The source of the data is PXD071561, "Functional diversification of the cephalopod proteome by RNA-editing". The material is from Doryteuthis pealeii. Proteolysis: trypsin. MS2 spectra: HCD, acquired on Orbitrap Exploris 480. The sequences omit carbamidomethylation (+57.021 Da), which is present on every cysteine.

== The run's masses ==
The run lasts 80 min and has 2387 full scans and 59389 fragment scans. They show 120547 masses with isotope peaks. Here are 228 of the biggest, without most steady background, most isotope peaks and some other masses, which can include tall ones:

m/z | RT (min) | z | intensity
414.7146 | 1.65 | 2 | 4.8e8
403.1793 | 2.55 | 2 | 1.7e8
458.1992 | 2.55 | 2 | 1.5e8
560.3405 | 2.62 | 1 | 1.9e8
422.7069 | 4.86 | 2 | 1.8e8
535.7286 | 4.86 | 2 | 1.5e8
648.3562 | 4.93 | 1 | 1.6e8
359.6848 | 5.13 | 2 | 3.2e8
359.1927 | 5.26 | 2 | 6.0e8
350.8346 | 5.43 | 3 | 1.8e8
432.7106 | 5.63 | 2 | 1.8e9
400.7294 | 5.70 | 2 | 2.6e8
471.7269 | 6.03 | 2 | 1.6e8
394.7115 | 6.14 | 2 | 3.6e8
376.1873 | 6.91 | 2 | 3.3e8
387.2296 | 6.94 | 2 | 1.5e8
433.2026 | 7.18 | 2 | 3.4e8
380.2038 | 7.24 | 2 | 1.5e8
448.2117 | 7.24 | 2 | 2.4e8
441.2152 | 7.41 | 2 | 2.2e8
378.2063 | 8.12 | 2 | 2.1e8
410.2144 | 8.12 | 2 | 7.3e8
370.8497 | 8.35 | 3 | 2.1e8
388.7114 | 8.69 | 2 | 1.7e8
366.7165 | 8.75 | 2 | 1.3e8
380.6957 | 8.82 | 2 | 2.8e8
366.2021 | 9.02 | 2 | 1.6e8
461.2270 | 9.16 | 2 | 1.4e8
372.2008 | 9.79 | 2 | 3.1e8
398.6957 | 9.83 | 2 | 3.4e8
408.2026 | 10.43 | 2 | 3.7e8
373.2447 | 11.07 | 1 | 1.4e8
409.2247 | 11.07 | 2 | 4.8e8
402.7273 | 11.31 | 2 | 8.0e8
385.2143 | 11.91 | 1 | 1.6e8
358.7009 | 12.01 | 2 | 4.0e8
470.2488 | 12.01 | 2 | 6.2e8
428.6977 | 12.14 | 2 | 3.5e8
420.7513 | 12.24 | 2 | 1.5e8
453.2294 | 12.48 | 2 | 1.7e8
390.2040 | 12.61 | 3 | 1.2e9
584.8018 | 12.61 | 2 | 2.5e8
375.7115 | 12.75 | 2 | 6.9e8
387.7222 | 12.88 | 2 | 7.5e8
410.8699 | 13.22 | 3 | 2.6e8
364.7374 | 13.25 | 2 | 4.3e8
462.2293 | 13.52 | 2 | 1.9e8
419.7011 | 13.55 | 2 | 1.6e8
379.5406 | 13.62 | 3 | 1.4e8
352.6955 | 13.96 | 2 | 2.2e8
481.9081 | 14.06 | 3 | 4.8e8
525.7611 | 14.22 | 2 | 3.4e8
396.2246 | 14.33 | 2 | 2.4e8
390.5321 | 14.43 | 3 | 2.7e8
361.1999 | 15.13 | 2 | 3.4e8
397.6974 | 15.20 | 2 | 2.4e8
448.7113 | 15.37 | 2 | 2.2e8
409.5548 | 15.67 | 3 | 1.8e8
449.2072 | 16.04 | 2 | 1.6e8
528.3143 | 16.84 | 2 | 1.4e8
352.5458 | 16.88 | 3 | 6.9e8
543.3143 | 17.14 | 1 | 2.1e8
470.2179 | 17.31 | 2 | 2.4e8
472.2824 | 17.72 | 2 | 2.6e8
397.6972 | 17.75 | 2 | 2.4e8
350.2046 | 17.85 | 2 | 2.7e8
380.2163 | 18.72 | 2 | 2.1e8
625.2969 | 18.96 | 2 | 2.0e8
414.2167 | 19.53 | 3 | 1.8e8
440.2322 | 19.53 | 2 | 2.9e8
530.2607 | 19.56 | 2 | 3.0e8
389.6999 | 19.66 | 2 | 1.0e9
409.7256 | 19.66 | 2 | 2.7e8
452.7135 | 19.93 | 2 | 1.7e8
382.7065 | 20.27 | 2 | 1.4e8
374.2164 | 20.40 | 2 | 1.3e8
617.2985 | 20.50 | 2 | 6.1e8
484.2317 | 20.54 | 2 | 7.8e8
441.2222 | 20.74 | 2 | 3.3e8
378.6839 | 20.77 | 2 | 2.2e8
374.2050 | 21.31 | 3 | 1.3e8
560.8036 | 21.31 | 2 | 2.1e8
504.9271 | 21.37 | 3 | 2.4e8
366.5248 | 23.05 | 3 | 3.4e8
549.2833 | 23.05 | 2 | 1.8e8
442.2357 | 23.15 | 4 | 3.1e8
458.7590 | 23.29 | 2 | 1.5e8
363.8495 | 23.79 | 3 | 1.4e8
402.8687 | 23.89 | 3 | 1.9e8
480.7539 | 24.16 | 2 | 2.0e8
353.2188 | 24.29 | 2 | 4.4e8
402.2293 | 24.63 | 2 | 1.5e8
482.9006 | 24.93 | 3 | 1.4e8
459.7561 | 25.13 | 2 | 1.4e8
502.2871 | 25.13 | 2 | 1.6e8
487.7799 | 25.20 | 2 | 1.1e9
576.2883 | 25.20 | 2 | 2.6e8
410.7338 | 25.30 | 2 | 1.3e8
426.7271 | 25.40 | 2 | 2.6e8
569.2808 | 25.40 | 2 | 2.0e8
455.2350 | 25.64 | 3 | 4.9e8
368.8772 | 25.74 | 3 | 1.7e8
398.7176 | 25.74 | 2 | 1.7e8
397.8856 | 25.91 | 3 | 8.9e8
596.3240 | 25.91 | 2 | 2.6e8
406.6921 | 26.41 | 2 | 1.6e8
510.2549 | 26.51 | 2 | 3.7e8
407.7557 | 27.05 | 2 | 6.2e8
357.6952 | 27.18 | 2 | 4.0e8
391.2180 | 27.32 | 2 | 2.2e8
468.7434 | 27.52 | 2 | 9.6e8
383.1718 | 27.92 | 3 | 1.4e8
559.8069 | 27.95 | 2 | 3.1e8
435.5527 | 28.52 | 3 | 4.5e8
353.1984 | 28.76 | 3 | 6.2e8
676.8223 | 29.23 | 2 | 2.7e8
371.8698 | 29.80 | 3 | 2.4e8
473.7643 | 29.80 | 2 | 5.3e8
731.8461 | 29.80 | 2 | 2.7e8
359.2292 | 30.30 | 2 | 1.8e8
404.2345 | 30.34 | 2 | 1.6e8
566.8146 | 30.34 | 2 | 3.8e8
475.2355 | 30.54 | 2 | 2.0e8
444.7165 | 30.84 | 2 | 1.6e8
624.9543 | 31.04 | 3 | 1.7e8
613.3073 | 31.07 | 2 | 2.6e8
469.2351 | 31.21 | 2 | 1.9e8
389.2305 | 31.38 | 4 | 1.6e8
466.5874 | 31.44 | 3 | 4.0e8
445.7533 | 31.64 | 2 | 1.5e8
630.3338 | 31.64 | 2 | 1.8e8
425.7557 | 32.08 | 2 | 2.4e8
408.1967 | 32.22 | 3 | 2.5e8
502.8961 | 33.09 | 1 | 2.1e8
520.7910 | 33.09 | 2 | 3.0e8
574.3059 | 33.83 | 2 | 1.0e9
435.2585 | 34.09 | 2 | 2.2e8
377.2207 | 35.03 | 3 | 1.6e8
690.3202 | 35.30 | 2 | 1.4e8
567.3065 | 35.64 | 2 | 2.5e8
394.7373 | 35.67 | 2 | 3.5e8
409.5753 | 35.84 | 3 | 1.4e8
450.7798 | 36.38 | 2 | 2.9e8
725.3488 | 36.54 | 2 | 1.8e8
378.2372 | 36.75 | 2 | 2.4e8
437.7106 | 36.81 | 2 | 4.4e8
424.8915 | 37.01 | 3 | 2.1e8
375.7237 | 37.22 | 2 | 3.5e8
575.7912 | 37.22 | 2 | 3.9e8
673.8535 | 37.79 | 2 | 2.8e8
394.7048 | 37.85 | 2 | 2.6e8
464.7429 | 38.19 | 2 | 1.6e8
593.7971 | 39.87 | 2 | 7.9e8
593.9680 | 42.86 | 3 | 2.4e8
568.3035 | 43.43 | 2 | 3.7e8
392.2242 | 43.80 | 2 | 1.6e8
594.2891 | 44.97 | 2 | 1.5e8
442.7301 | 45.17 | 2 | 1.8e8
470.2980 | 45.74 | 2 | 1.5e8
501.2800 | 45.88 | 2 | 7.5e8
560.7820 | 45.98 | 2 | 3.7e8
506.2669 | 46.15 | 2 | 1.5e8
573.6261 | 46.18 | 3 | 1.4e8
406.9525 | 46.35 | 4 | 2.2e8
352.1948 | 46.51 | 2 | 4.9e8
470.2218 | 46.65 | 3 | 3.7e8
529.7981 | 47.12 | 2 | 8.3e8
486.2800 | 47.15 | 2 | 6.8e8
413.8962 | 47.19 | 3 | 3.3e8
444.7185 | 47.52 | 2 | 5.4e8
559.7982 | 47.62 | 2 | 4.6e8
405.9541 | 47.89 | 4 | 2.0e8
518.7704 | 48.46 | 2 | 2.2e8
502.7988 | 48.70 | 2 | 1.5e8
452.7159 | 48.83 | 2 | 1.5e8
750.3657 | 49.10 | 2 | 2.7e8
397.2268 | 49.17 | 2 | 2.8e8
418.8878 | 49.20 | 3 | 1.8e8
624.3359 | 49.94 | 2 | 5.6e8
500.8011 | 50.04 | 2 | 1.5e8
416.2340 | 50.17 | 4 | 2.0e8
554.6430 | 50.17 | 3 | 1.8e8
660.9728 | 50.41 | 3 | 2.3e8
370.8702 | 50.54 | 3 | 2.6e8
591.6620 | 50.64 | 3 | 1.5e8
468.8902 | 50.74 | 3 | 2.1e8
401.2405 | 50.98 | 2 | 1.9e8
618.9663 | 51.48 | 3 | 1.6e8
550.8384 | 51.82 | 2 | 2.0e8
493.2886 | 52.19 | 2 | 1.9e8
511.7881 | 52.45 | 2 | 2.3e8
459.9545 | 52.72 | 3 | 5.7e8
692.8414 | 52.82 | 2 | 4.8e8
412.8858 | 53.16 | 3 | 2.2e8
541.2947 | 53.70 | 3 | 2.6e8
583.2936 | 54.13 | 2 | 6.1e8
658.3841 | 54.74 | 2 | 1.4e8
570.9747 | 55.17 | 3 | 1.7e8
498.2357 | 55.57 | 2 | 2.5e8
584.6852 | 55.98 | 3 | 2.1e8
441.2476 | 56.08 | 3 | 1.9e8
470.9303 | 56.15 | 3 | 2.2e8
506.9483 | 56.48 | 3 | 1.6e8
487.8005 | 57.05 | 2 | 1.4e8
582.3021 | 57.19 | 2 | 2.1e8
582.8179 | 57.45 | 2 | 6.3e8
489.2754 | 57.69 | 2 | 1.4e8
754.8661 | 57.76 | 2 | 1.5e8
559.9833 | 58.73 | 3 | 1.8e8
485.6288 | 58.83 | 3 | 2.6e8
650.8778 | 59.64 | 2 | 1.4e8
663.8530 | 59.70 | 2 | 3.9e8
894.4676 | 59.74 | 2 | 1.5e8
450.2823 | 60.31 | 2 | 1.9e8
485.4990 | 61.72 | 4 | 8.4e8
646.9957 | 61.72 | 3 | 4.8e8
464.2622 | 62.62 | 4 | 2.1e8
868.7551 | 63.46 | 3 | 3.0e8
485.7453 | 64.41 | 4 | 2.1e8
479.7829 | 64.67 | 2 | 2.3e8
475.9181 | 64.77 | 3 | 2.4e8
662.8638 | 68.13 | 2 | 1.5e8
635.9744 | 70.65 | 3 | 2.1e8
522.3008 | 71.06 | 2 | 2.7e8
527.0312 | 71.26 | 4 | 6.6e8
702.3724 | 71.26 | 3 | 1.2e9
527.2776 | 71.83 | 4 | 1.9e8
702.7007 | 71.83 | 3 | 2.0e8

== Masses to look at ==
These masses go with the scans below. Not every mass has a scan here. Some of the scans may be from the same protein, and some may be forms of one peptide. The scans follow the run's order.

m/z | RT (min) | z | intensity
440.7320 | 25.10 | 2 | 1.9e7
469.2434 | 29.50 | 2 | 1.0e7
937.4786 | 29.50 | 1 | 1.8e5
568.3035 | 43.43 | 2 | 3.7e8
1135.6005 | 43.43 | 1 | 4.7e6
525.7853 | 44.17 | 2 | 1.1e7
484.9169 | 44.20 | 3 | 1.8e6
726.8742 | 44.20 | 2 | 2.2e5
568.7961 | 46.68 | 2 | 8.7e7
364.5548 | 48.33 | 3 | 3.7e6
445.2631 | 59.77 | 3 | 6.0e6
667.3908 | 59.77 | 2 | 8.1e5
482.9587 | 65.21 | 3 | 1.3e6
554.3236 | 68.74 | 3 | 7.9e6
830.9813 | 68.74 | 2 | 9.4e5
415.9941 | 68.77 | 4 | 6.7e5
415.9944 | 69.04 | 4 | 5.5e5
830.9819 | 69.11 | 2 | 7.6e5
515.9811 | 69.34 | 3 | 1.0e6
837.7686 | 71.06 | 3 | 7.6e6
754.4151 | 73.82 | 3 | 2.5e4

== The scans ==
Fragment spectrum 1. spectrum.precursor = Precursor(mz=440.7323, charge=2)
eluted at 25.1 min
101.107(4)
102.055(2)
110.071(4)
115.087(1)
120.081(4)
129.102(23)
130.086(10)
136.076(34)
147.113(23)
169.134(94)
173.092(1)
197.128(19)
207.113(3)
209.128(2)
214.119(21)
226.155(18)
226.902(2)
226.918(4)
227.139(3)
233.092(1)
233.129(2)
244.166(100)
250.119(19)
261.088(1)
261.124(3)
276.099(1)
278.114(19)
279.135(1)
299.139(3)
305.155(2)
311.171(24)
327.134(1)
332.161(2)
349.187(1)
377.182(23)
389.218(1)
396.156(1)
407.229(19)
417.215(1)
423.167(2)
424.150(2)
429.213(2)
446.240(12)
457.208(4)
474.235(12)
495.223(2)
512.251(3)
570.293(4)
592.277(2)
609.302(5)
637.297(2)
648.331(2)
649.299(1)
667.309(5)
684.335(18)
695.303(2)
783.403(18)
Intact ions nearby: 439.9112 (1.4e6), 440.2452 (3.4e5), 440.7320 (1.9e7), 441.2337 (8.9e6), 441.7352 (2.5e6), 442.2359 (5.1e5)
Interpreted peaks: 147.113 = y1 | 244.166 = y2 | 407.229 = y3 | 570.293 = y4 | 684.335 = y5 | 783.403 = y6 | 197.128 = b2 | 311.171 = b3 | 474.235 = b4 | 637.297 = b5 | 129.102 = y1-18 | 130.086 = y1-17 | 226.155 = y2-18 | 227.139 = y2-17 | 389.218 = y3-18 | 667.309 = y5-17 | 457.208 = b4-17 | 169.134 = a2 | 446.240 = a4 | 609.302 = a5 | 214.119 = int. VN | 233.129 = int. YP-28 | 250.119 = int. NY-28 | 261.124 = int. YP | 278.114 = int. NY | 299.139 = int. YY-28 | 327.134 = int. YY | 377.182 = int. VNY | 101.107 = imm. K | 136.076 = imm. Y
Best match: PVNYYPK
Confidence: 0.99
From: Na+/K+ ATPase beta subunit (A4LAB0, Doryteuthis pealeii)

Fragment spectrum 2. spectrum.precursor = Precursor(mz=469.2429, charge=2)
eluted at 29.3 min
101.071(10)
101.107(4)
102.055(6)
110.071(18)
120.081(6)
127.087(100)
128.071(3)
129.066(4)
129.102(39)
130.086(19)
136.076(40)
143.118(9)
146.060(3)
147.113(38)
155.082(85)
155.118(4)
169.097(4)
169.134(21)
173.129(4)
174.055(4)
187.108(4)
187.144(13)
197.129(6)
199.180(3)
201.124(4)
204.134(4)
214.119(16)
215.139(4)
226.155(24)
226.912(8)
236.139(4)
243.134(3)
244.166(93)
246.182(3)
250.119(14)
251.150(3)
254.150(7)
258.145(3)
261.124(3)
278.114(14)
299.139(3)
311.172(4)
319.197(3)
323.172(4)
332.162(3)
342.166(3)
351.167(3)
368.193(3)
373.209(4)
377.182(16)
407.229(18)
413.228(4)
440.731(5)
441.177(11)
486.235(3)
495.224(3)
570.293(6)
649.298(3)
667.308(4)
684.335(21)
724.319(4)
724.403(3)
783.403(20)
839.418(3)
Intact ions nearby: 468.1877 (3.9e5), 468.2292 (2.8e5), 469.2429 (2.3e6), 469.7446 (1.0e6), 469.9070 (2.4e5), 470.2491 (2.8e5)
Relative to scan 1, the neutral mass is about 57.02 Da heavier. Shared peaks include scan 1's y1, y2, y3, y4, y5 and y6. Moved by the same mass: scan 1's b2 to 254.150 (b3 here), b3 to 368.193 (b4 here).
Interpreted peaks: 147.113 = y1 | 244.166 = y2 | 407.229 = y3 | 570.293 = y4 | 684.335 = y5 | 783.403 = y6 | 440.731 = y7^2+ | 155.082 = b2 | 254.150 = b3 | 368.193 = b4 | 129.102 = y1-18 | 130.086 = y1-17 | 667.308 = y5-17 | 236.139 = b3-18 | 351.167 = b4-17 | 127.087 = a2 | 226.155 = a3 | 169.134 = int. PV-28 | 197.129 = int. PV | 214.119 = int. VN | 250.119 = int. NY-28 | 261.124 = int. YP | 278.114 = int. NY | 311.172 = int. PVN | 377.182 = int. VNY | 441.177 = int. NYY | 101.107 = imm. K | 136.076 = imm. Y
Best match: GPVNYYPK
Confidence: 0.99
From: Na+/K+ ATPase beta subunit (A4LAB0, Doryteuthis pealeii)

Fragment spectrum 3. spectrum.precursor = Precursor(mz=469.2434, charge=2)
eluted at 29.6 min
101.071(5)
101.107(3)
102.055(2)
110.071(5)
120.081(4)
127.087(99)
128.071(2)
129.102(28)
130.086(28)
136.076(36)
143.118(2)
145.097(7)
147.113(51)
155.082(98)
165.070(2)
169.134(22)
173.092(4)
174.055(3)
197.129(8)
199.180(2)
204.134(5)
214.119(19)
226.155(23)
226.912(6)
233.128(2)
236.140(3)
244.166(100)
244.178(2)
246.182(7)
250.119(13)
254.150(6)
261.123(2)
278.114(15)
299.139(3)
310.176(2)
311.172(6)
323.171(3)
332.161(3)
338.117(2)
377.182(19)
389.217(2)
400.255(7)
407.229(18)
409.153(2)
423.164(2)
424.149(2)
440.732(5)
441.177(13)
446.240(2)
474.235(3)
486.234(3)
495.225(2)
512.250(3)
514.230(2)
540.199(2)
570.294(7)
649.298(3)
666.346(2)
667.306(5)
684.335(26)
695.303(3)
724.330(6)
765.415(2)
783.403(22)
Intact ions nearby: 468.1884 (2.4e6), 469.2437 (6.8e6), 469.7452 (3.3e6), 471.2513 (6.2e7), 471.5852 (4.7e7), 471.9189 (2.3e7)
The same precursor as scan 2 and at about the same time. The peaks in common include scan 2's b3, y1, y2, y3, y4, y5, y6 and y7^2+.
Interpreted peaks: 147.113 = y1 | 244.166 = y2 | 407.229 = y3 | 570.294 = y4 | 684.335 = y5 | 783.403 = y6 | 440.732 = y7^2+ | 155.082 = b2 | 254.150 = b3 | 129.102 = y1-18 | 130.086 = y1-17 | 389.217 = y3-18 | 667.306 = y5-17 | 236.140 = b3-18 | 514.230 = b5-17 | 127.087 = a2 | 226.155 = a3 | 169.134 = int. PV-28 | 197.129 = int. PV | 214.119 = int. VN | 233.128 = int. YP-28 | 250.119 = int. NY-28 | 261.123 = int. YP | 278.114 = int. NY | 311.172 = int. PVN | 377.182 = int. VNY | 441.177 = int. NYY | 474.235 = int. PVNY | 101.107 = imm. K | 136.076 = imm. Y
Best match: GPVNYYPK
Confidence: 0.99
From: Na+/K+ ATPase beta subunit (A4LAB0, Doryteuthis pealeii)

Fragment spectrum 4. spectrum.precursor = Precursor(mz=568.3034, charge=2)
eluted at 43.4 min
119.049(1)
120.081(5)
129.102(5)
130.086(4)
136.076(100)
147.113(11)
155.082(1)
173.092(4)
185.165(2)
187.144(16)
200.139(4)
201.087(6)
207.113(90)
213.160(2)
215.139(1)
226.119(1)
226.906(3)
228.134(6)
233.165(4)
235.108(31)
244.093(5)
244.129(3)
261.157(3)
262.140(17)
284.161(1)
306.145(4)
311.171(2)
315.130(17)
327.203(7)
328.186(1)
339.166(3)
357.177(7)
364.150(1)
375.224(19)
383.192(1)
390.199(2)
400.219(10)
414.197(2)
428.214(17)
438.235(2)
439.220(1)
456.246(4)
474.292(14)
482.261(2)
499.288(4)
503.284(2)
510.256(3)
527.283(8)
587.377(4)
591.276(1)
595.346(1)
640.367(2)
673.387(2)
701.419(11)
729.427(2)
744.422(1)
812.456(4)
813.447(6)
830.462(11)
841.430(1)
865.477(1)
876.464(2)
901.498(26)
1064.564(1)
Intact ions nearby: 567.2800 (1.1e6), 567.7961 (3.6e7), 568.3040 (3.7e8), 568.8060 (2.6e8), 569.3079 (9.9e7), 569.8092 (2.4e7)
Interpreted peaks: 147.113 = y1 | 262.140 = y2 | 375.224 = y3 | 474.292 = y4 | 587.377 = y5 | 701.419 = y6 | 830.462 = y7 | 901.498 = y8 | 1064.564 = y9 | 235.108 = b2 | 306.145 = b3 | 129.102 = y1-18 | 130.086 = y1-17 | 244.129 = y2-18 | 812.456 = y7-18 | 207.113 = a2 | 173.092 = int. AE-28 | 185.165 = int. IV-28 | 200.139 = int. NI-28 | 201.087 = int. AE | 213.160 = int. IV | 228.134 = int. NI | 244.093 = int. EN | 315.130 = int. AEN | 327.203 = int. NIV | 328.186 = int. VID | 339.166 = int. ENI-18 | 357.177 = int. ENI | 364.150 = int. YAE | 428.214 = int. AENI | 456.246 = int. ENIV | 136.076 = imm. Y
Best match: AYAENIVIDK
Confidence: 0.99
From: Na+/K+ ATPase beta subunit (A4LAB0, Doryteuthis pealeii)

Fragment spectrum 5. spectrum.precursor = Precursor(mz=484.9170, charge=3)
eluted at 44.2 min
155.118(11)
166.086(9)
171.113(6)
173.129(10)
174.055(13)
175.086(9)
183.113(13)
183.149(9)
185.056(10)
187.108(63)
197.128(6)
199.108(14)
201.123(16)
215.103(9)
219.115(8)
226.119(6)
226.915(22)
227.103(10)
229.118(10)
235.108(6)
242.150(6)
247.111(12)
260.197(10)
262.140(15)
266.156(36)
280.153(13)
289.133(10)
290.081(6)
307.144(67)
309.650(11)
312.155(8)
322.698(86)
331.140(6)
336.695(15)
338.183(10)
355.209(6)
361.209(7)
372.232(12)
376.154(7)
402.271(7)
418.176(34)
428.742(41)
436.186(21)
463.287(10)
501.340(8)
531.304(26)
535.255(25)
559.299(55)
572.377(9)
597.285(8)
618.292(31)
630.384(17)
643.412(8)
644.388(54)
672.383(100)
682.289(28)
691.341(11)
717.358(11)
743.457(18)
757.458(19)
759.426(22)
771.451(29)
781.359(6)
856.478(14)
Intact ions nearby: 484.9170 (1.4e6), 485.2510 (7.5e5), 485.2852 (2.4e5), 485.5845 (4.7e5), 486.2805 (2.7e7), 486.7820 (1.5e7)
Interpreted peaks: 307.144 = y2 | 436.186 = y3 | 535.255 = y4 | 682.289 = y5 | 781.359 = y6 | 199.108 = b2 | 355.209 = b3 | 559.299 = b5 | 280.153 = b5^2+ | 672.383 = b6 | 336.695 = b6^2+ | 771.451 = b7 | 289.133 = y2-18 | 418.176 = y3-18 | 618.292 = y5-64 | 717.358 = y6-64 | 338.183 = b3-17 | 171.113 = a2 | 531.304 = a5 | 644.388 = a6 | 743.457 = a7 | 376.154 = int. M(ox)VE
Best match: PTRGFLVM(ox)VECK
Confidence: 0.99
From: Na+/K+ ATPase beta subunit (A4LAB0, Doryteuthis pealeii)

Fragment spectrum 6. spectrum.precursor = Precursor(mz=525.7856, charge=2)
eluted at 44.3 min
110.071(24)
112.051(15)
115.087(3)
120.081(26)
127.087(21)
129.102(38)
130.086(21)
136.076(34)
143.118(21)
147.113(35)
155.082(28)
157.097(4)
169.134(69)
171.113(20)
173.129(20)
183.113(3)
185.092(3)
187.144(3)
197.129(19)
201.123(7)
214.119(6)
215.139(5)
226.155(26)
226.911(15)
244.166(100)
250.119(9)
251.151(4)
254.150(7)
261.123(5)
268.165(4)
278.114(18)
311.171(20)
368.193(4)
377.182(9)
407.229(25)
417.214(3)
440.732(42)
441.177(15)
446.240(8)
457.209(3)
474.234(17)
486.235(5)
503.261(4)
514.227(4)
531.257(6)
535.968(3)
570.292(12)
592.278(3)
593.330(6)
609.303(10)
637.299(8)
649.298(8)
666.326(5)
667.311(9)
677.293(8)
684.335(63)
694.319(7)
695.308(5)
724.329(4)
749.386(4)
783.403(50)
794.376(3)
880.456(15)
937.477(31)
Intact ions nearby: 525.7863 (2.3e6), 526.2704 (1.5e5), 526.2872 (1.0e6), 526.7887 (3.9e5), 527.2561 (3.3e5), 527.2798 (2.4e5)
Compared with scan 3, the neutral mass is about 113.08 Da heavier. The peaks in common include scan 3's y1, y2, y3, y4, y5, y6 and y7^2+. Moved by the same mass: that scan's b2 to 268.165 (b3 here).
Interpreted peaks: 147.113 = y1 | 244.166 = y2 | 407.229 = y3 | 570.292 = y4 | 684.335 = y5 | 783.403 = y6 | 880.456 = y7 | 440.732 = y7^2+ | 937.477 = y8 | 171.113 = b2 | 268.165 = b3 | 129.102 = y1-18 | 130.086 = y1-17 | 226.155 = y2-18 | 667.311 = y5-17 | 143.118 = a2 | 127.087 = int. GP-28 | 155.082 = int. GP | 169.134 = int. PV-28 | 197.129 = int. PV | 214.119 = int. VN | 250.119 = int. NY-28 | 254.150 = int. GPV | 261.123 = int. YP | 278.114 = int. NY | 311.171 = int. PVN | 368.193 = int. GPVN | 377.182 = int. VNY | 441.177 = int. NYY | 474.234 = int. PVNY | 637.299 = int. PVNYY | 136.076 = imm. Y
Best match: LGPVNYYPK
Confidence: 0.99
From: Na+/K+ ATPase beta subunit (A4LAB0, Doryteuthis pealeii)

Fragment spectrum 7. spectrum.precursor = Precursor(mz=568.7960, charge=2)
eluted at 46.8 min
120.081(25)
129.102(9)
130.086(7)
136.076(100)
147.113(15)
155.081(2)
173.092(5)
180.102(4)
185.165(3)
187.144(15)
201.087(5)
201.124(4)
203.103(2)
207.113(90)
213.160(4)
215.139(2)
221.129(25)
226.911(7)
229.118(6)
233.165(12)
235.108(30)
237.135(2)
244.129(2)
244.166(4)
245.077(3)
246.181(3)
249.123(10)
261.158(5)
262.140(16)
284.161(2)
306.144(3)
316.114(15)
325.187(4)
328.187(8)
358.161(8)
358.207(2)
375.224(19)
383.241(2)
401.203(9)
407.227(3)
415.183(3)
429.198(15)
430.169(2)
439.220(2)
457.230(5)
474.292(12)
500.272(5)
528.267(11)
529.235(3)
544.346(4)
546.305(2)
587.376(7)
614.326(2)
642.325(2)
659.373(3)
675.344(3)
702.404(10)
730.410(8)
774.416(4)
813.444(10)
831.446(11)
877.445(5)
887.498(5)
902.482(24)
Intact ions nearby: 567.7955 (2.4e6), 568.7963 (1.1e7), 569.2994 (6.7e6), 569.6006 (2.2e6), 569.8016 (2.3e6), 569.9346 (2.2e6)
Relative to scan 4, this peptide measures about 0.99 Da heavier. The peaks in common include scan 4's b2, b3, y1, y2, y3, y4 and y5. Moved by the same mass: scan 4's y6 to 702.404, y7 to 831.446, y8 to 902.482.
Interpreted peaks: 147.113 = y1 | 262.140 = y2 | 375.224 = y3 | 474.292 = y4 | 587.376 = y5 | 702.404 = y6 | 831.446 = y7 | 902.482 = y8 | 235.108 = b2 | 306.144 = b3 | 129.102 = y1-18 | 130.086 = y1-17 | 244.129 = y2-18 | 207.113 = a2 | 173.092 = int. AE-28 | 185.165 = int. IV-28 | 201.087 = int. AE | 201.124 = int. N(deam)I-28 | 213.160 = int. IV | 229.118 = int. N(deam)I | 245.077 = int. EN(deam) | 316.114 = int. AEN(deam) | 328.187 = int. N(deam)IV | 358.161 = int. EN(deam)I | 429.198 = int. AEN(deam)I | 457.230 = int. EN(deam)IV | 136.076 = imm. Y
Best match: AYAEN(deam)IVIDK
Confidence: 0.99
From: Na+/K+ ATPase beta subunit (A4LAB0, Doryteuthis pealeii)

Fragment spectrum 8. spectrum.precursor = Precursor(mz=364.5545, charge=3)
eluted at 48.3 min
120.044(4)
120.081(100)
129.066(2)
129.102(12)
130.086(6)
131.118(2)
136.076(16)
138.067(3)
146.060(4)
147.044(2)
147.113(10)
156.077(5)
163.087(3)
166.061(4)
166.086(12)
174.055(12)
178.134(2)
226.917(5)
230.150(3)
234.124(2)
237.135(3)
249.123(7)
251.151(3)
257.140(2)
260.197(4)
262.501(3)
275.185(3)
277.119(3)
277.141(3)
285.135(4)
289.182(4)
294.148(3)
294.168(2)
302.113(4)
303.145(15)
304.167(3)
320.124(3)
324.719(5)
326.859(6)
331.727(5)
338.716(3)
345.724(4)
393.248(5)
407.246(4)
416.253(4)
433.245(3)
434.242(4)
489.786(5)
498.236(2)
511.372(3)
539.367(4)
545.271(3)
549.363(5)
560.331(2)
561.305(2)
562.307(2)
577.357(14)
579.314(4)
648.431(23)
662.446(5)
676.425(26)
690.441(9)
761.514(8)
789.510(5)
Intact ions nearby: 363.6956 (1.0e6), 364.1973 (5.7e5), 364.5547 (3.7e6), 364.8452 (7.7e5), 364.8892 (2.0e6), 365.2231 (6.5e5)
Interpreted peaks: 166.086 = y1 | 303.145 = y2 | 489.786 = y8^2+ | 326.859 = y8^3+ | 251.151 = b2 | 577.357 = b5 | 289.182 = b5^2+ | 690.441 = b6 | 345.724 = b6^2+ | 789.510 = b7 | 285.135 = y2-18 | 560.331 = b5-17 | 549.363 = a5 | 662.446 = a6 | 761.514 = a7 | 237.135 = int. VH | 294.168 = int. HR | 120.081 = imm. F
Best match: LHRLGLVHF
Confidence: 0.99
From: Na+/K+ ATPase beta subunit (A4LAB0, Doryteuthis pealeii)

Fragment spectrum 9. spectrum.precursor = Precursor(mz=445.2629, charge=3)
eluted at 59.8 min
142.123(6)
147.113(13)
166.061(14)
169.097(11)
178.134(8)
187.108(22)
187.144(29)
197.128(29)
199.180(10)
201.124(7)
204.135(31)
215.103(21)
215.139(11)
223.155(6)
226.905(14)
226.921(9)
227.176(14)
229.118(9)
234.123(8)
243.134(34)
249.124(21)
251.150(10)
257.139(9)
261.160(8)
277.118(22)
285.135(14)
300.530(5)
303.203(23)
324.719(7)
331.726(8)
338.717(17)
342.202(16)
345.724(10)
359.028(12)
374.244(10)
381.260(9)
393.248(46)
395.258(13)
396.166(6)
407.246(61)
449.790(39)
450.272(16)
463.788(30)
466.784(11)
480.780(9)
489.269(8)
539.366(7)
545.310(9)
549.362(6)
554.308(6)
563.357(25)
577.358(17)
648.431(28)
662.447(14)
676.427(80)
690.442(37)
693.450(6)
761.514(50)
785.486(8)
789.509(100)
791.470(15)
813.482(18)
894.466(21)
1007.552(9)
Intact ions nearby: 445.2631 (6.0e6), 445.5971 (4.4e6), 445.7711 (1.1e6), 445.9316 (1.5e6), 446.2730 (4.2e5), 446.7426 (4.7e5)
Against scan 8, this peptide measures about 242.13 Da heavier. Recurring here: that scan's b2, b5, b6, b6^2+ and b7.
Interpreted peaks: 251.150 = b2 | 577.358 = b5 | 690.442 = b6 | 345.724 = b6^2+ | 789.509 = b7 | 395.258 = b7^2+ | 463.788 = b8^2+ | 243.134 = y2-18 | 223.155 = a2 | 549.362 = a5 | 662.447 = a6 | 761.514 = a7
Best match: LHRLGLVHFEL
Confidence: 0.99
From: Na+/K+ ATPase beta subunit (A4LAB0, Doryteuthis pealeii)

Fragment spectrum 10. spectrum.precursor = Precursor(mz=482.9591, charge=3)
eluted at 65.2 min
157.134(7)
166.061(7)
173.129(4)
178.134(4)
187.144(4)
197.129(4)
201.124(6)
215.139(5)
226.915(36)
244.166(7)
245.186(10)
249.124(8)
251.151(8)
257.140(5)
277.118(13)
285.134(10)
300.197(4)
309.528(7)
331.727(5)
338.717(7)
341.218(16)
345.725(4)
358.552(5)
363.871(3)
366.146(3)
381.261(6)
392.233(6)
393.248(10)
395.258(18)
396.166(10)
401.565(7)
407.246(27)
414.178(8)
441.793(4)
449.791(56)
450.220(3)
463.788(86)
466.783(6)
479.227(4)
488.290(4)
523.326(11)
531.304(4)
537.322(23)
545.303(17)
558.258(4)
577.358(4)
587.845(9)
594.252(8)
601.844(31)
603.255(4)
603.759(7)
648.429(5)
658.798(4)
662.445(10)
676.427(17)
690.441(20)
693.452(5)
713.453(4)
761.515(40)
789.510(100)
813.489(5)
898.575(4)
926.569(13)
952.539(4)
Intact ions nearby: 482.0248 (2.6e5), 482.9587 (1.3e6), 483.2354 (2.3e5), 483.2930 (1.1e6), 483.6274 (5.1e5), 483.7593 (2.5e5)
Relative to scan 9, this peptide measures about 113.09 Da heavier. Recurring here: that scan's b2, b5, b6, b6^2+, b7, b7^2+ and b8^2+.
Interpreted peaks: 245.186 = y2 | 251.151 = b2 | 577.358 = b5 | 690.441 = b6 | 345.725 = b6^2+ | 789.510 = b7 | 395.258 = b7^2+ | 926.569 = b8 | 463.788 = b8^2+ | 537.322 = b9^2+ | 601.844 = b10^2+ | 662.445 = a6 | 761.515 = a7 | 898.575 = a8 | 249.124 = int. FE-28 | 257.140 = int. HF-28 | 277.118 = int. FE | 285.134 = int. HF | 396.166 = int. HFE-18 | 414.178 = int. HFE
Best match: LHRLGLVHFELL
Confidence: 0.99
From: Na+/K+ ATPase beta subunit (A4LAB0, Doryteuthis pealeii)

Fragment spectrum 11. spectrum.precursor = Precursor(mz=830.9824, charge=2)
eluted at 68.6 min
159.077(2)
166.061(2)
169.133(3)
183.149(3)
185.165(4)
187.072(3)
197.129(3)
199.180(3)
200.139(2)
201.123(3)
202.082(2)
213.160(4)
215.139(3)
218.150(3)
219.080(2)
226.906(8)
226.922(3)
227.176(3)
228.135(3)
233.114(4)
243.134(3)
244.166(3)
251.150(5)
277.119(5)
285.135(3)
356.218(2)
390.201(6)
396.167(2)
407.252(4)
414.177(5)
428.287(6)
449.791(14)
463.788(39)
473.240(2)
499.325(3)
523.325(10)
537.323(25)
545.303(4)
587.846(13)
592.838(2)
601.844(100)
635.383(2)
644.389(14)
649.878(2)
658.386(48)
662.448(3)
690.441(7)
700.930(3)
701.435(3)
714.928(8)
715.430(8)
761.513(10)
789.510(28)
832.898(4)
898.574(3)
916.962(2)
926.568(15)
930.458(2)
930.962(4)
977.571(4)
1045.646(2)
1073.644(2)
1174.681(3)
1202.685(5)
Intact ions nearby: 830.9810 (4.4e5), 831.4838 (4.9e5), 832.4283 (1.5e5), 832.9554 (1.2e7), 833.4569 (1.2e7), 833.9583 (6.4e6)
Compared with scan 10, this peptide measures about 214.09 Da heavier. Shared peaks include that scan's b2, b6, b7, b8, b8^2+, b9^2+ and b10^2+.
Interpreted peaks: 233.114 = y2 | 251.150 = b2 | 407.252 = b3 | 690.441 = b6 | 789.510 = b7 | 926.568 = b8 | 463.788 = b8^2+ | 1073.644 = b9 | 537.323 = b9^2+ | 1202.685 = b10 | 601.844 = b10^2+ | 658.386 = b11^2+ | 714.928 = b12^2+ | 592.838 = b10-18^2+ | 649.878 = b11-17^2+ | 662.448 = a6 | 761.513 = a7 | 898.574 = a8 | 1045.646 = a9 | 1174.681 = a10 | 185.165 = int. LV-28 | 199.180 = int. LL-28 | 213.160 = int. LV | 215.139 = int. EL-28 | 227.176 = int. LL | 243.134 = int. EL | 277.119 = int. FE | 285.135 = int. HF | 356.218 = int. ELL | 390.201 = int. FEL | 396.167 = int. HFE-18 | 414.177 = int. HFE | 715.430 = b12^2+ M+1
Best match: LHRLGLVHFELLVD
Confidence: 0.99
From: Na+/K+ ATPase beta subunit (A4LAB0, Doryteuthis pealeii)

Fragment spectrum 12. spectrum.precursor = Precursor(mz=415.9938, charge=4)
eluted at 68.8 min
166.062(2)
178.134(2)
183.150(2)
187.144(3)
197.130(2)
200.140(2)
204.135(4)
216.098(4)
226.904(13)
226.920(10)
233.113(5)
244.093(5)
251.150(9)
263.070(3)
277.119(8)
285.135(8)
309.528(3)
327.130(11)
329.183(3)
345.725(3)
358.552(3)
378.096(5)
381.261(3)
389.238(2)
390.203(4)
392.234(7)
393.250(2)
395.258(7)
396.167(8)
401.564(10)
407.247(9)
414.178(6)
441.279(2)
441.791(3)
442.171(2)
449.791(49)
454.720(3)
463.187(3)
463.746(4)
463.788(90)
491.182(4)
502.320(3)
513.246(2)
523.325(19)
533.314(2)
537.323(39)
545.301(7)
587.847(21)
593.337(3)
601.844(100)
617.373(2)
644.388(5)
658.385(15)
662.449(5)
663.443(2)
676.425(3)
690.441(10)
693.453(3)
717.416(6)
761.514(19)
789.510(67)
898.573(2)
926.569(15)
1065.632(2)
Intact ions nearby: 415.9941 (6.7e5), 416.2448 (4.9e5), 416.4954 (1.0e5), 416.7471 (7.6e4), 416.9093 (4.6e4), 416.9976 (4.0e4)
The same neutral mass as scan 11, in a different charge state and at about the same time. Recurring here: that scan's b6, b7, b8, b8^2+, b9^2+, b10^2+, b11^2+ and y2.
Interpreted peaks: 233.113 = y2 | 251.150 = b2 | 407.247 = b3 | 690.441 = b6 | 345.725 = b6^2+ | 789.510 = b7 | 395.258 = b7^2+ | 926.569 = b8 | 463.788 = b8^2+ | 309.528 = b8^3+ | 537.323 = b9^2+ | 358.552 = b9^3+ | 601.844 = b10^2+ | 401.564 = b10^3+ | 658.385 = b11^2+ | 389.238 = b3-18 | 502.320 = b4-18 | 662.449 = a6 | 761.514 = a7 | 898.573 = a8 | 277.119 = int. FE | 285.135 = int. HF | 390.203 = int. FEL | 396.167 = int. HFE-18 | 414.178 = int. HFE | 513.246 = int. VHFE
Best match: LHRLGLVHFELLVD
Confidence: 0.99
From: Na+/K+ ATPase beta subunit (A4LAB0, Doryteuthis pealeii)

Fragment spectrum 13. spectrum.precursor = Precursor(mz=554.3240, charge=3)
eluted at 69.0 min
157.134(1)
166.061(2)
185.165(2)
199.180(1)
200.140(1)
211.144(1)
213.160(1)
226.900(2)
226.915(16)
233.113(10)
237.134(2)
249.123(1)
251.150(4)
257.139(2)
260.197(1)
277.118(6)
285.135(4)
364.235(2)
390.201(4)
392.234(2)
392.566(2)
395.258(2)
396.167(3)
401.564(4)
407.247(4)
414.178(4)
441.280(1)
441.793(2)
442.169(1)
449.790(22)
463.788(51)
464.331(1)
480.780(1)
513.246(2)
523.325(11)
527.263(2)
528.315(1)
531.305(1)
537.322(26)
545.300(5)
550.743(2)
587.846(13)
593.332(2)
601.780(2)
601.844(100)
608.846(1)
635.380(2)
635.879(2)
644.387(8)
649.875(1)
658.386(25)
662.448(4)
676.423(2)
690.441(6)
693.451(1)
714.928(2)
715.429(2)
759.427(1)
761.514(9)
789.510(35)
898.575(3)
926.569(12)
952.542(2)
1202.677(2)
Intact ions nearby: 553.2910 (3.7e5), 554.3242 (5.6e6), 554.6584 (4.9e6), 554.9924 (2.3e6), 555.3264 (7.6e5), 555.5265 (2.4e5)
Same neutral mass as scan 11, at another charge and at about the same time. The peaks in common include that scan's b8, b8^2+, b9^2+, b10, b10^2+, b11^2+, b12^2+ and y2.
Interpreted peaks: 233.113 = y2 | 251.150 = b2 | 407.247 = b3 | 690.441 = b6 | 789.510 = b7 | 395.258 = b7^2+ | 926.569 = b8 | 463.788 = b8^2+ | 537.322 = b9^2+ | 1202.677 = b10 | 601.844 = b10^2+ | 658.386 = b11^2+ | 714.928 = b12^2+ | 528.315 = b9-18^2+ | 593.332 = b10-17^2+ | 649.875 = b11-17^2+ | 662.448 = a6 | 761.514 = a7 | 898.575 = a8 | 185.165 = int. LV-28 | 213.160 = int. LV | 237.134 = int. VH | 249.123 = int. FE-28 | 257.139 = int. HF-28 | 277.118 = int. FE | 285.135 = int. HF | 390.201 = int. FEL | 396.167 = int. HFE-18 | 414.178 = int. HFE | 513.246 = int. VHFE | 527.263 = int. HFEL | 715.429 = b12^2+ M+1
Best match: LHRLGLVHFELLVD
Confidence: 0.99
From: Na+/K+ ATPase beta subunit (A4LAB0, Doryteuthis pealeii)

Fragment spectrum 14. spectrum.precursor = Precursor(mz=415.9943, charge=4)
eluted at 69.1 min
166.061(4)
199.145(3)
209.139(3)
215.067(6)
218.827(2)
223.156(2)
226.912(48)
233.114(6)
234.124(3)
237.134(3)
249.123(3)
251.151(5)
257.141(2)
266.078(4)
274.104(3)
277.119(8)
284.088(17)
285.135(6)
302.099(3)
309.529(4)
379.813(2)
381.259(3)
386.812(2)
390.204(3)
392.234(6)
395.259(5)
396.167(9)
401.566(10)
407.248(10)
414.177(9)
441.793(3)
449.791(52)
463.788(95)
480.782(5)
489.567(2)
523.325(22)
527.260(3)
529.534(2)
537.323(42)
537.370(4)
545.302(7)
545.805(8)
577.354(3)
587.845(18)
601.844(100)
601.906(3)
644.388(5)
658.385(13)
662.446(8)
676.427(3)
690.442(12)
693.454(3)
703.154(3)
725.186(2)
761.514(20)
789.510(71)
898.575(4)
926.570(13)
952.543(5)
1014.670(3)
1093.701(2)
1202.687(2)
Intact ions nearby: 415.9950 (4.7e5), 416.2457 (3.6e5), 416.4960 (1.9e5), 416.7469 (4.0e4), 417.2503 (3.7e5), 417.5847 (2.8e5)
Same precursor as scan 12 and at about the same time. The peaks in common include scan 12's b8, b8^2+, b8^3+, b9^2+, b10^2+, b10^3+, b11^2+ and y2.
Interpreted peaks: 233.114 = y2 | 251.151 = b2 | 407.248 = b3 | 577.354 = b5 | 690.442 = b6 | 789.510 = b7 | 395.259 = b7^2+ | 926.570 = b8 | 463.788 = b8^2+ | 309.529 = b8^3+ | 537.323 = b9^2+ | 1202.687 = b10 | 601.844 = b10^2+ | 401.566 = b10^3+ | 658.385 = b11^2+ | 223.156 = a2 | 662.446 = a6 | 761.514 = a7 | 898.575 = a8 | 209.139 = int. VH-28 | 237.134 = int. VH | 249.123 = int. FE-28 | 257.141 = int. HF-28 | 277.119 = int. FE | 285.135 = int. HF | 390.204 = int. FEL | 396.167 = int. HFE-18 | 414.177 = int. HFE | 527.260 = int. HFEL
Best match: LHRLGLVHFELLVD
Confidence: 0.99
From: Na+/K+ ATPase beta subunit (A4LAB0, Doryteuthis pealeii)

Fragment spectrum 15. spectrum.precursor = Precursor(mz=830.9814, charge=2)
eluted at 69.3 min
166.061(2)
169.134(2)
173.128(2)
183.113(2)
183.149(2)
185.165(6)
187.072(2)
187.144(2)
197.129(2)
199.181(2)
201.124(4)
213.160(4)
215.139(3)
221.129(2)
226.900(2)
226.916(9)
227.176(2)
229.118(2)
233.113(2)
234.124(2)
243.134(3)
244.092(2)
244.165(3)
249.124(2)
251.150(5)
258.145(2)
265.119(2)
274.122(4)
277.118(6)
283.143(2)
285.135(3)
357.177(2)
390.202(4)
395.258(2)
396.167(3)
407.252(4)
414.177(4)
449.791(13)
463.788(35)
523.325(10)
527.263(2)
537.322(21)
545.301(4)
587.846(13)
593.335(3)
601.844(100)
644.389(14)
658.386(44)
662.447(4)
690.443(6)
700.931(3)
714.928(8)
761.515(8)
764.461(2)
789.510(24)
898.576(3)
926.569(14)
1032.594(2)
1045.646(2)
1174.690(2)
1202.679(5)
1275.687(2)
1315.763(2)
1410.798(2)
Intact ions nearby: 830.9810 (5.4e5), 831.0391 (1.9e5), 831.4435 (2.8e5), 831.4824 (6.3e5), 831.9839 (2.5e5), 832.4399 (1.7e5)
Same neutral mass as scan 14, at another charge and at about the same time. The peaks in common include scan 14's b7^2+, b8, b8^2+, b9^2+, b10, b10^2+, b11^2+ and y2.
Interpreted peaks: 233.113 = y2 | 1410.798 = y12 | 251.150 = b2 | 407.252 = b3 | 690.443 = b6 | 789.510 = b7 | 395.258 = b7^2+ | 926.569 = b8 | 463.788 = b8^2+ | 537.322 = b9^2+ | 1202.679 = b10 | 601.844 = b10^2+ | 1315.763 = b11 | 658.386 = b11^2+ | 714.928 = b12^2+ | 764.461 = b13^2+ | 593.335 = b10-17^2+ | 662.447 = a6 | 761.515 = a7 | 898.576 = a8 | 1174.690 = a10 | 185.165 = int. LV-28 | 199.181 = int. LL-28 | 213.160 = int. LV | 215.139 = int. EL-28 | 227.176 = int. LL | 243.134 = int. EL | 249.124 = int. FE-28 | 277.118 = int. FE | 285.135 = int. HF | 390.202 = int. FEL | 396.167 = int. HFE-18 | 414.177 = int. HFE | 527.263 = int. HFEL
Best match: LHRLGLVHFELLVD
Confidence: 0.99
From: Na+/K+ ATPase beta subunit (A4LAB0, Doryteuthis pealeii)

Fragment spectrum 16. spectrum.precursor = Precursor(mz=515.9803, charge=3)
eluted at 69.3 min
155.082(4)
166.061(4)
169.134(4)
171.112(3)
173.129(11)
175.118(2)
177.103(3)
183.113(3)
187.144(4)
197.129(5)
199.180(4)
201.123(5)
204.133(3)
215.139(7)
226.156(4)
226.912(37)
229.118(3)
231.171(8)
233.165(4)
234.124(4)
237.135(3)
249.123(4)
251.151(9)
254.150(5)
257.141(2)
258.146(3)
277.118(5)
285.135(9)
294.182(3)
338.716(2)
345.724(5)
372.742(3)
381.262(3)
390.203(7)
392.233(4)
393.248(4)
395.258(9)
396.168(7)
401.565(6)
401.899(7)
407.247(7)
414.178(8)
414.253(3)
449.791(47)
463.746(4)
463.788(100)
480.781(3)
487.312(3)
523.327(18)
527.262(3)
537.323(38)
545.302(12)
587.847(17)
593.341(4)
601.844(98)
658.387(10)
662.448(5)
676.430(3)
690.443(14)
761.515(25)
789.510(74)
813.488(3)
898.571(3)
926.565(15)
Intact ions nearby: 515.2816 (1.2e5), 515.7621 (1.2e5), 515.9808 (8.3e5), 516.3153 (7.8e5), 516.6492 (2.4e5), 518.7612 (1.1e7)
Against scan 10, this peptide measures about 99.06 Da heavier. Shared peaks include that scan's b6, b6^2+, b7, b7^2+, b8, b8^2+, b9^2+ and b10^2+.
Interpreted peaks: 231.171 = y2 | 251.151 = b2 | 407.247 = b3 | 690.443 = b6 | 345.724 = b6^2+ | 789.510 = b7 | 395.258 = b7^2+ | 926.565 = b8 | 463.788 = b8^2+ | 537.323 = b9^2+ | 601.844 = b10^2+ | 658.387 = b11^2+ | 662.448 = a6 | 761.515 = a7 | 898.571 = a8 | 171.112 = int. LG | 237.135 = int. VH | 249.123 = int. FE-28 | 257.141 = int. HF-28 | 277.118 = int. FE | 285.135 = int. HF | 390.203 = int. FEL | 396.168 = int. HFE-18 | 414.178 = int. HFE | 527.262 = int. HFEL
Best match: LHRLGLVHFELLV
Confidence: 0.99
From: Na+/K+ ATPase beta subunit (A4LAB0, Doryteuthis pealeii)

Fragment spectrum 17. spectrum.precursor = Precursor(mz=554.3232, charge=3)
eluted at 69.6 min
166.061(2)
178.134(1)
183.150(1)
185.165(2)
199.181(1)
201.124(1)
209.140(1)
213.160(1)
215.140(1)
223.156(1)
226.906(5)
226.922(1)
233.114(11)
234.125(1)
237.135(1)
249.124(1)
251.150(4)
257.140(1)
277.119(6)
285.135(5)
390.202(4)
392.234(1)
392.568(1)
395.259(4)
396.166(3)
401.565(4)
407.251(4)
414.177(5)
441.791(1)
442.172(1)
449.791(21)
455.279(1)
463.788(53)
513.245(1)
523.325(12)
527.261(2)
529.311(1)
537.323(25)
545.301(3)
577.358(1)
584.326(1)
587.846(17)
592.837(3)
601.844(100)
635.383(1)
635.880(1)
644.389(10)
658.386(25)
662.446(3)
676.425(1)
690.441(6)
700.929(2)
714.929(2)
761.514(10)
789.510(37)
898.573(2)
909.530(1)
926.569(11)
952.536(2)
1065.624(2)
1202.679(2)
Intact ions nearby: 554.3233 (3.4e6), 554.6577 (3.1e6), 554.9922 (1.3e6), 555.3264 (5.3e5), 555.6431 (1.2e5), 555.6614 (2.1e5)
The same neutral mass as scan 14, at another charge. Shared peaks include that scan's b7^2+, b8, b8^2+, b9^2+, b10, b10^2+, b11^2+ and y2.
Interpreted peaks: 233.114 = y2 | 251.150 = b2 | 407.251 = b3 | 577.358 = b5 | 690.441 = b6 | 789.510 = b7 | 395.259 = b7^2+ | 926.569 = b8 | 463.788 = b8^2+ | 537.323 = b9^2+ | 1202.679 = b10 | 601.844 = b10^2+ | 658.386 = b11^2+ | 714.929 = b12^2+ | 455.279 = b8-17^2+ | 592.837 = b10-18^2+ | 223.156 = a2 | 662.446 = a6 | 761.514 = a7 | 898.573 = a8 | 185.165 = int. LV-28 | 209.140 = int. VH-28 | 213.160 = int. LV | 237.135 = int. VH | 249.124 = int. FE-28 | 257.140 = int. HF-28 | 277.119 = int. FE | 285.135 = int. HF | 390.202 = int. FEL | 396.166 = int. HFE-18 | 414.177 = int. HFE | 513.245 = int. VHFE | 527.261 = int. HFEL
Best match: LHRLGLVHFELLVD
Confidence: 0.99
From: Na+/K+ ATPase beta subunit (A4LAB0, Doryteuthis pealeii)

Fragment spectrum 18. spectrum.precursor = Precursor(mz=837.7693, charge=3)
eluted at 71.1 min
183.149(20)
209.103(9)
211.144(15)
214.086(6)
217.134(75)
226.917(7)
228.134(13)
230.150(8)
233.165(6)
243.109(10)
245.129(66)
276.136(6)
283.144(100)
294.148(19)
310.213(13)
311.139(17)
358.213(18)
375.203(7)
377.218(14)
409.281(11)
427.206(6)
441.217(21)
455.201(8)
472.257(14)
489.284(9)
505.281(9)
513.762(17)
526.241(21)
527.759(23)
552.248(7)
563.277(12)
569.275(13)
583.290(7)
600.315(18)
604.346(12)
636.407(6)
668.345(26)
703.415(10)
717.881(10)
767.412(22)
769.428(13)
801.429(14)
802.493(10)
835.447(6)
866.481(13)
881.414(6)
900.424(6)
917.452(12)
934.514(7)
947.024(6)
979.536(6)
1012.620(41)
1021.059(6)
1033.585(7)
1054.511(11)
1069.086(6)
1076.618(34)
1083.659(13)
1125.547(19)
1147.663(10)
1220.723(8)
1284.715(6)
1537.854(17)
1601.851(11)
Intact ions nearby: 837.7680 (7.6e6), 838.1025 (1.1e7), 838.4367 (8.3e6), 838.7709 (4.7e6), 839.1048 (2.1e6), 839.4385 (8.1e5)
Interpreted peaks: 294.148 = y2 | 441.217 = y3 | 569.275 = y4 | 767.412 = y6 | 866.481 = y7 | 1076.618 = y9 | 1147.663 = y10 | 1284.715 = y11 | 1601.851 = y14 | 801.429 = y14^2+ | 311.139 = b2 | 668.345 = b5 | 230.150 = y2-64 | 276.136 = y2-18 | 377.218 = y3-64 | 505.281 = y4-64 | 552.248 = y4-17 | 604.346 = y5-64 | 703.415 = y6-64 | 1012.620 = y9-64 | 1083.659 = y10-64 | 1220.723 = y11-64 | 1537.854 = y14-64 | 769.428 = y14-64^2+ | 283.144 = a2 | 310.213 = int. PIV | 358.213 = int. PFL | 375.203 = int. FLN | 409.281 = int. PIVV | 455.201 = int. PGYH | 472.257 = int. PFLN | 526.241 = int. PGYHA | 600.315 = int. PFLNQ | 636.407 = int. PIVVVQ
Best match: YFPFLNQPGYHAPIVVVQFM(ox)K
Confidence: 0.99
From: Na+/K+ ATPase beta subunit (A4LAB0, Doryteuthis pealeii)

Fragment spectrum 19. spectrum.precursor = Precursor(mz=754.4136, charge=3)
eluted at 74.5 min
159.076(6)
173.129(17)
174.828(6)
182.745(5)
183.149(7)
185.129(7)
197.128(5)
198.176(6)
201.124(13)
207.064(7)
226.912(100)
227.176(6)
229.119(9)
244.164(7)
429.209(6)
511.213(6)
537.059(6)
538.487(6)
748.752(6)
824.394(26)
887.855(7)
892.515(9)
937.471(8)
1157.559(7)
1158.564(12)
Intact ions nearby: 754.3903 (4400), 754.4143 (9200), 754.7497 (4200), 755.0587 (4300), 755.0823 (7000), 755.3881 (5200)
Interpreted peaks: no ion series assigned
Best match: none found

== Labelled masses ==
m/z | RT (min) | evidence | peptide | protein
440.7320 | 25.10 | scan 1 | PVNYYPK | Na+/K+ ATPase beta subunit (A4LAB0)
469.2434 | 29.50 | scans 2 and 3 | GPVNYYPK | Na+/K+ ATPase beta subunit (A4LAB0)
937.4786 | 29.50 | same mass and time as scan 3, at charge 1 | GPVNYYPK | Na+/K+ ATPase beta subunit (A4LAB0)
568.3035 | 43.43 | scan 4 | AYAENIVIDK | Na+/K+ ATPase beta subunit (A4LAB0)
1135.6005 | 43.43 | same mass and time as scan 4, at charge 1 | AYAENIVIDK | Na+/K+ ATPase beta subunit (A4LAB0)
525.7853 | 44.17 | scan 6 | LGPVNYYPK | Na+/K+ ATPase beta subunit (A4LAB0)
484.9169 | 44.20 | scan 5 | PTRGFLVM(ox)VECK | Na+/K+ ATPase beta subunit (A4LAB0)
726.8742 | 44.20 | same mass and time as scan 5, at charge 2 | PTRGFLVM(ox)VECK | Na+/K+ ATPase beta subunit (A4LAB0)
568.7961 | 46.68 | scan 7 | AYAEN(deam)IVIDK | Na+/K+ ATPase beta subunit (A4LAB0)
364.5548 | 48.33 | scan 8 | LHRLGLVHF | Na+/K+ ATPase beta subunit (A4LAB0)
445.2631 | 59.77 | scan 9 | LHRLGLVHFEL | Na+/K+ ATPase beta subunit (A4LAB0)
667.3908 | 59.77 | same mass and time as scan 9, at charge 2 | LHRLGLVHFEL | Na+/K+ ATPase beta subunit (A4LAB0)
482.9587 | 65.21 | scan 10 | LHRLGLVHFELL | Na+/K+ ATPase beta subunit (A4LAB0)
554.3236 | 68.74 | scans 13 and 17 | LHRLGLVHFELLVD | Na+/K+ ATPase beta subunit (A4LAB0)
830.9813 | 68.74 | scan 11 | LHRLGLVHFELLVD | Na+/K+ ATPase beta subunit (A4LAB0)
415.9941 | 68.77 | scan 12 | LHRLGLVHFELLVD | Na+/K+ ATPase beta subunit (A4LAB0)
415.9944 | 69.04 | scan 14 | LHRLGLVHFELLVD | Na+/K+ ATPase beta subunit (A4LAB0)
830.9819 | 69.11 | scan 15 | LHRLGLVHFELLVD | Na+/K+ ATPase beta subunit (A4LAB0)
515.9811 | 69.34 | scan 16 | LHRLGLVHFELLV | Na+/K+ ATPase beta subunit (A4LAB0)
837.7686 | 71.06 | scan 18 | YFPFLNQPGYHAPIVVVQFM(ox)K | Na+/K+ ATPase beta subunit (A4LAB0)
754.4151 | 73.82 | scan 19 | no label | -

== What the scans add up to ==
- Scans 1, 2, 3, 4, 5, 6, 7, 8, 9, 10, 11, 12, 13, 14, 15, 16, 17 and 18: 11 peptides of Na+/K+ ATPase beta subunit (A4LAB0, Doryteuthis pealeii). These scans cover residues 230-238 and 245-301 of its 301 residues.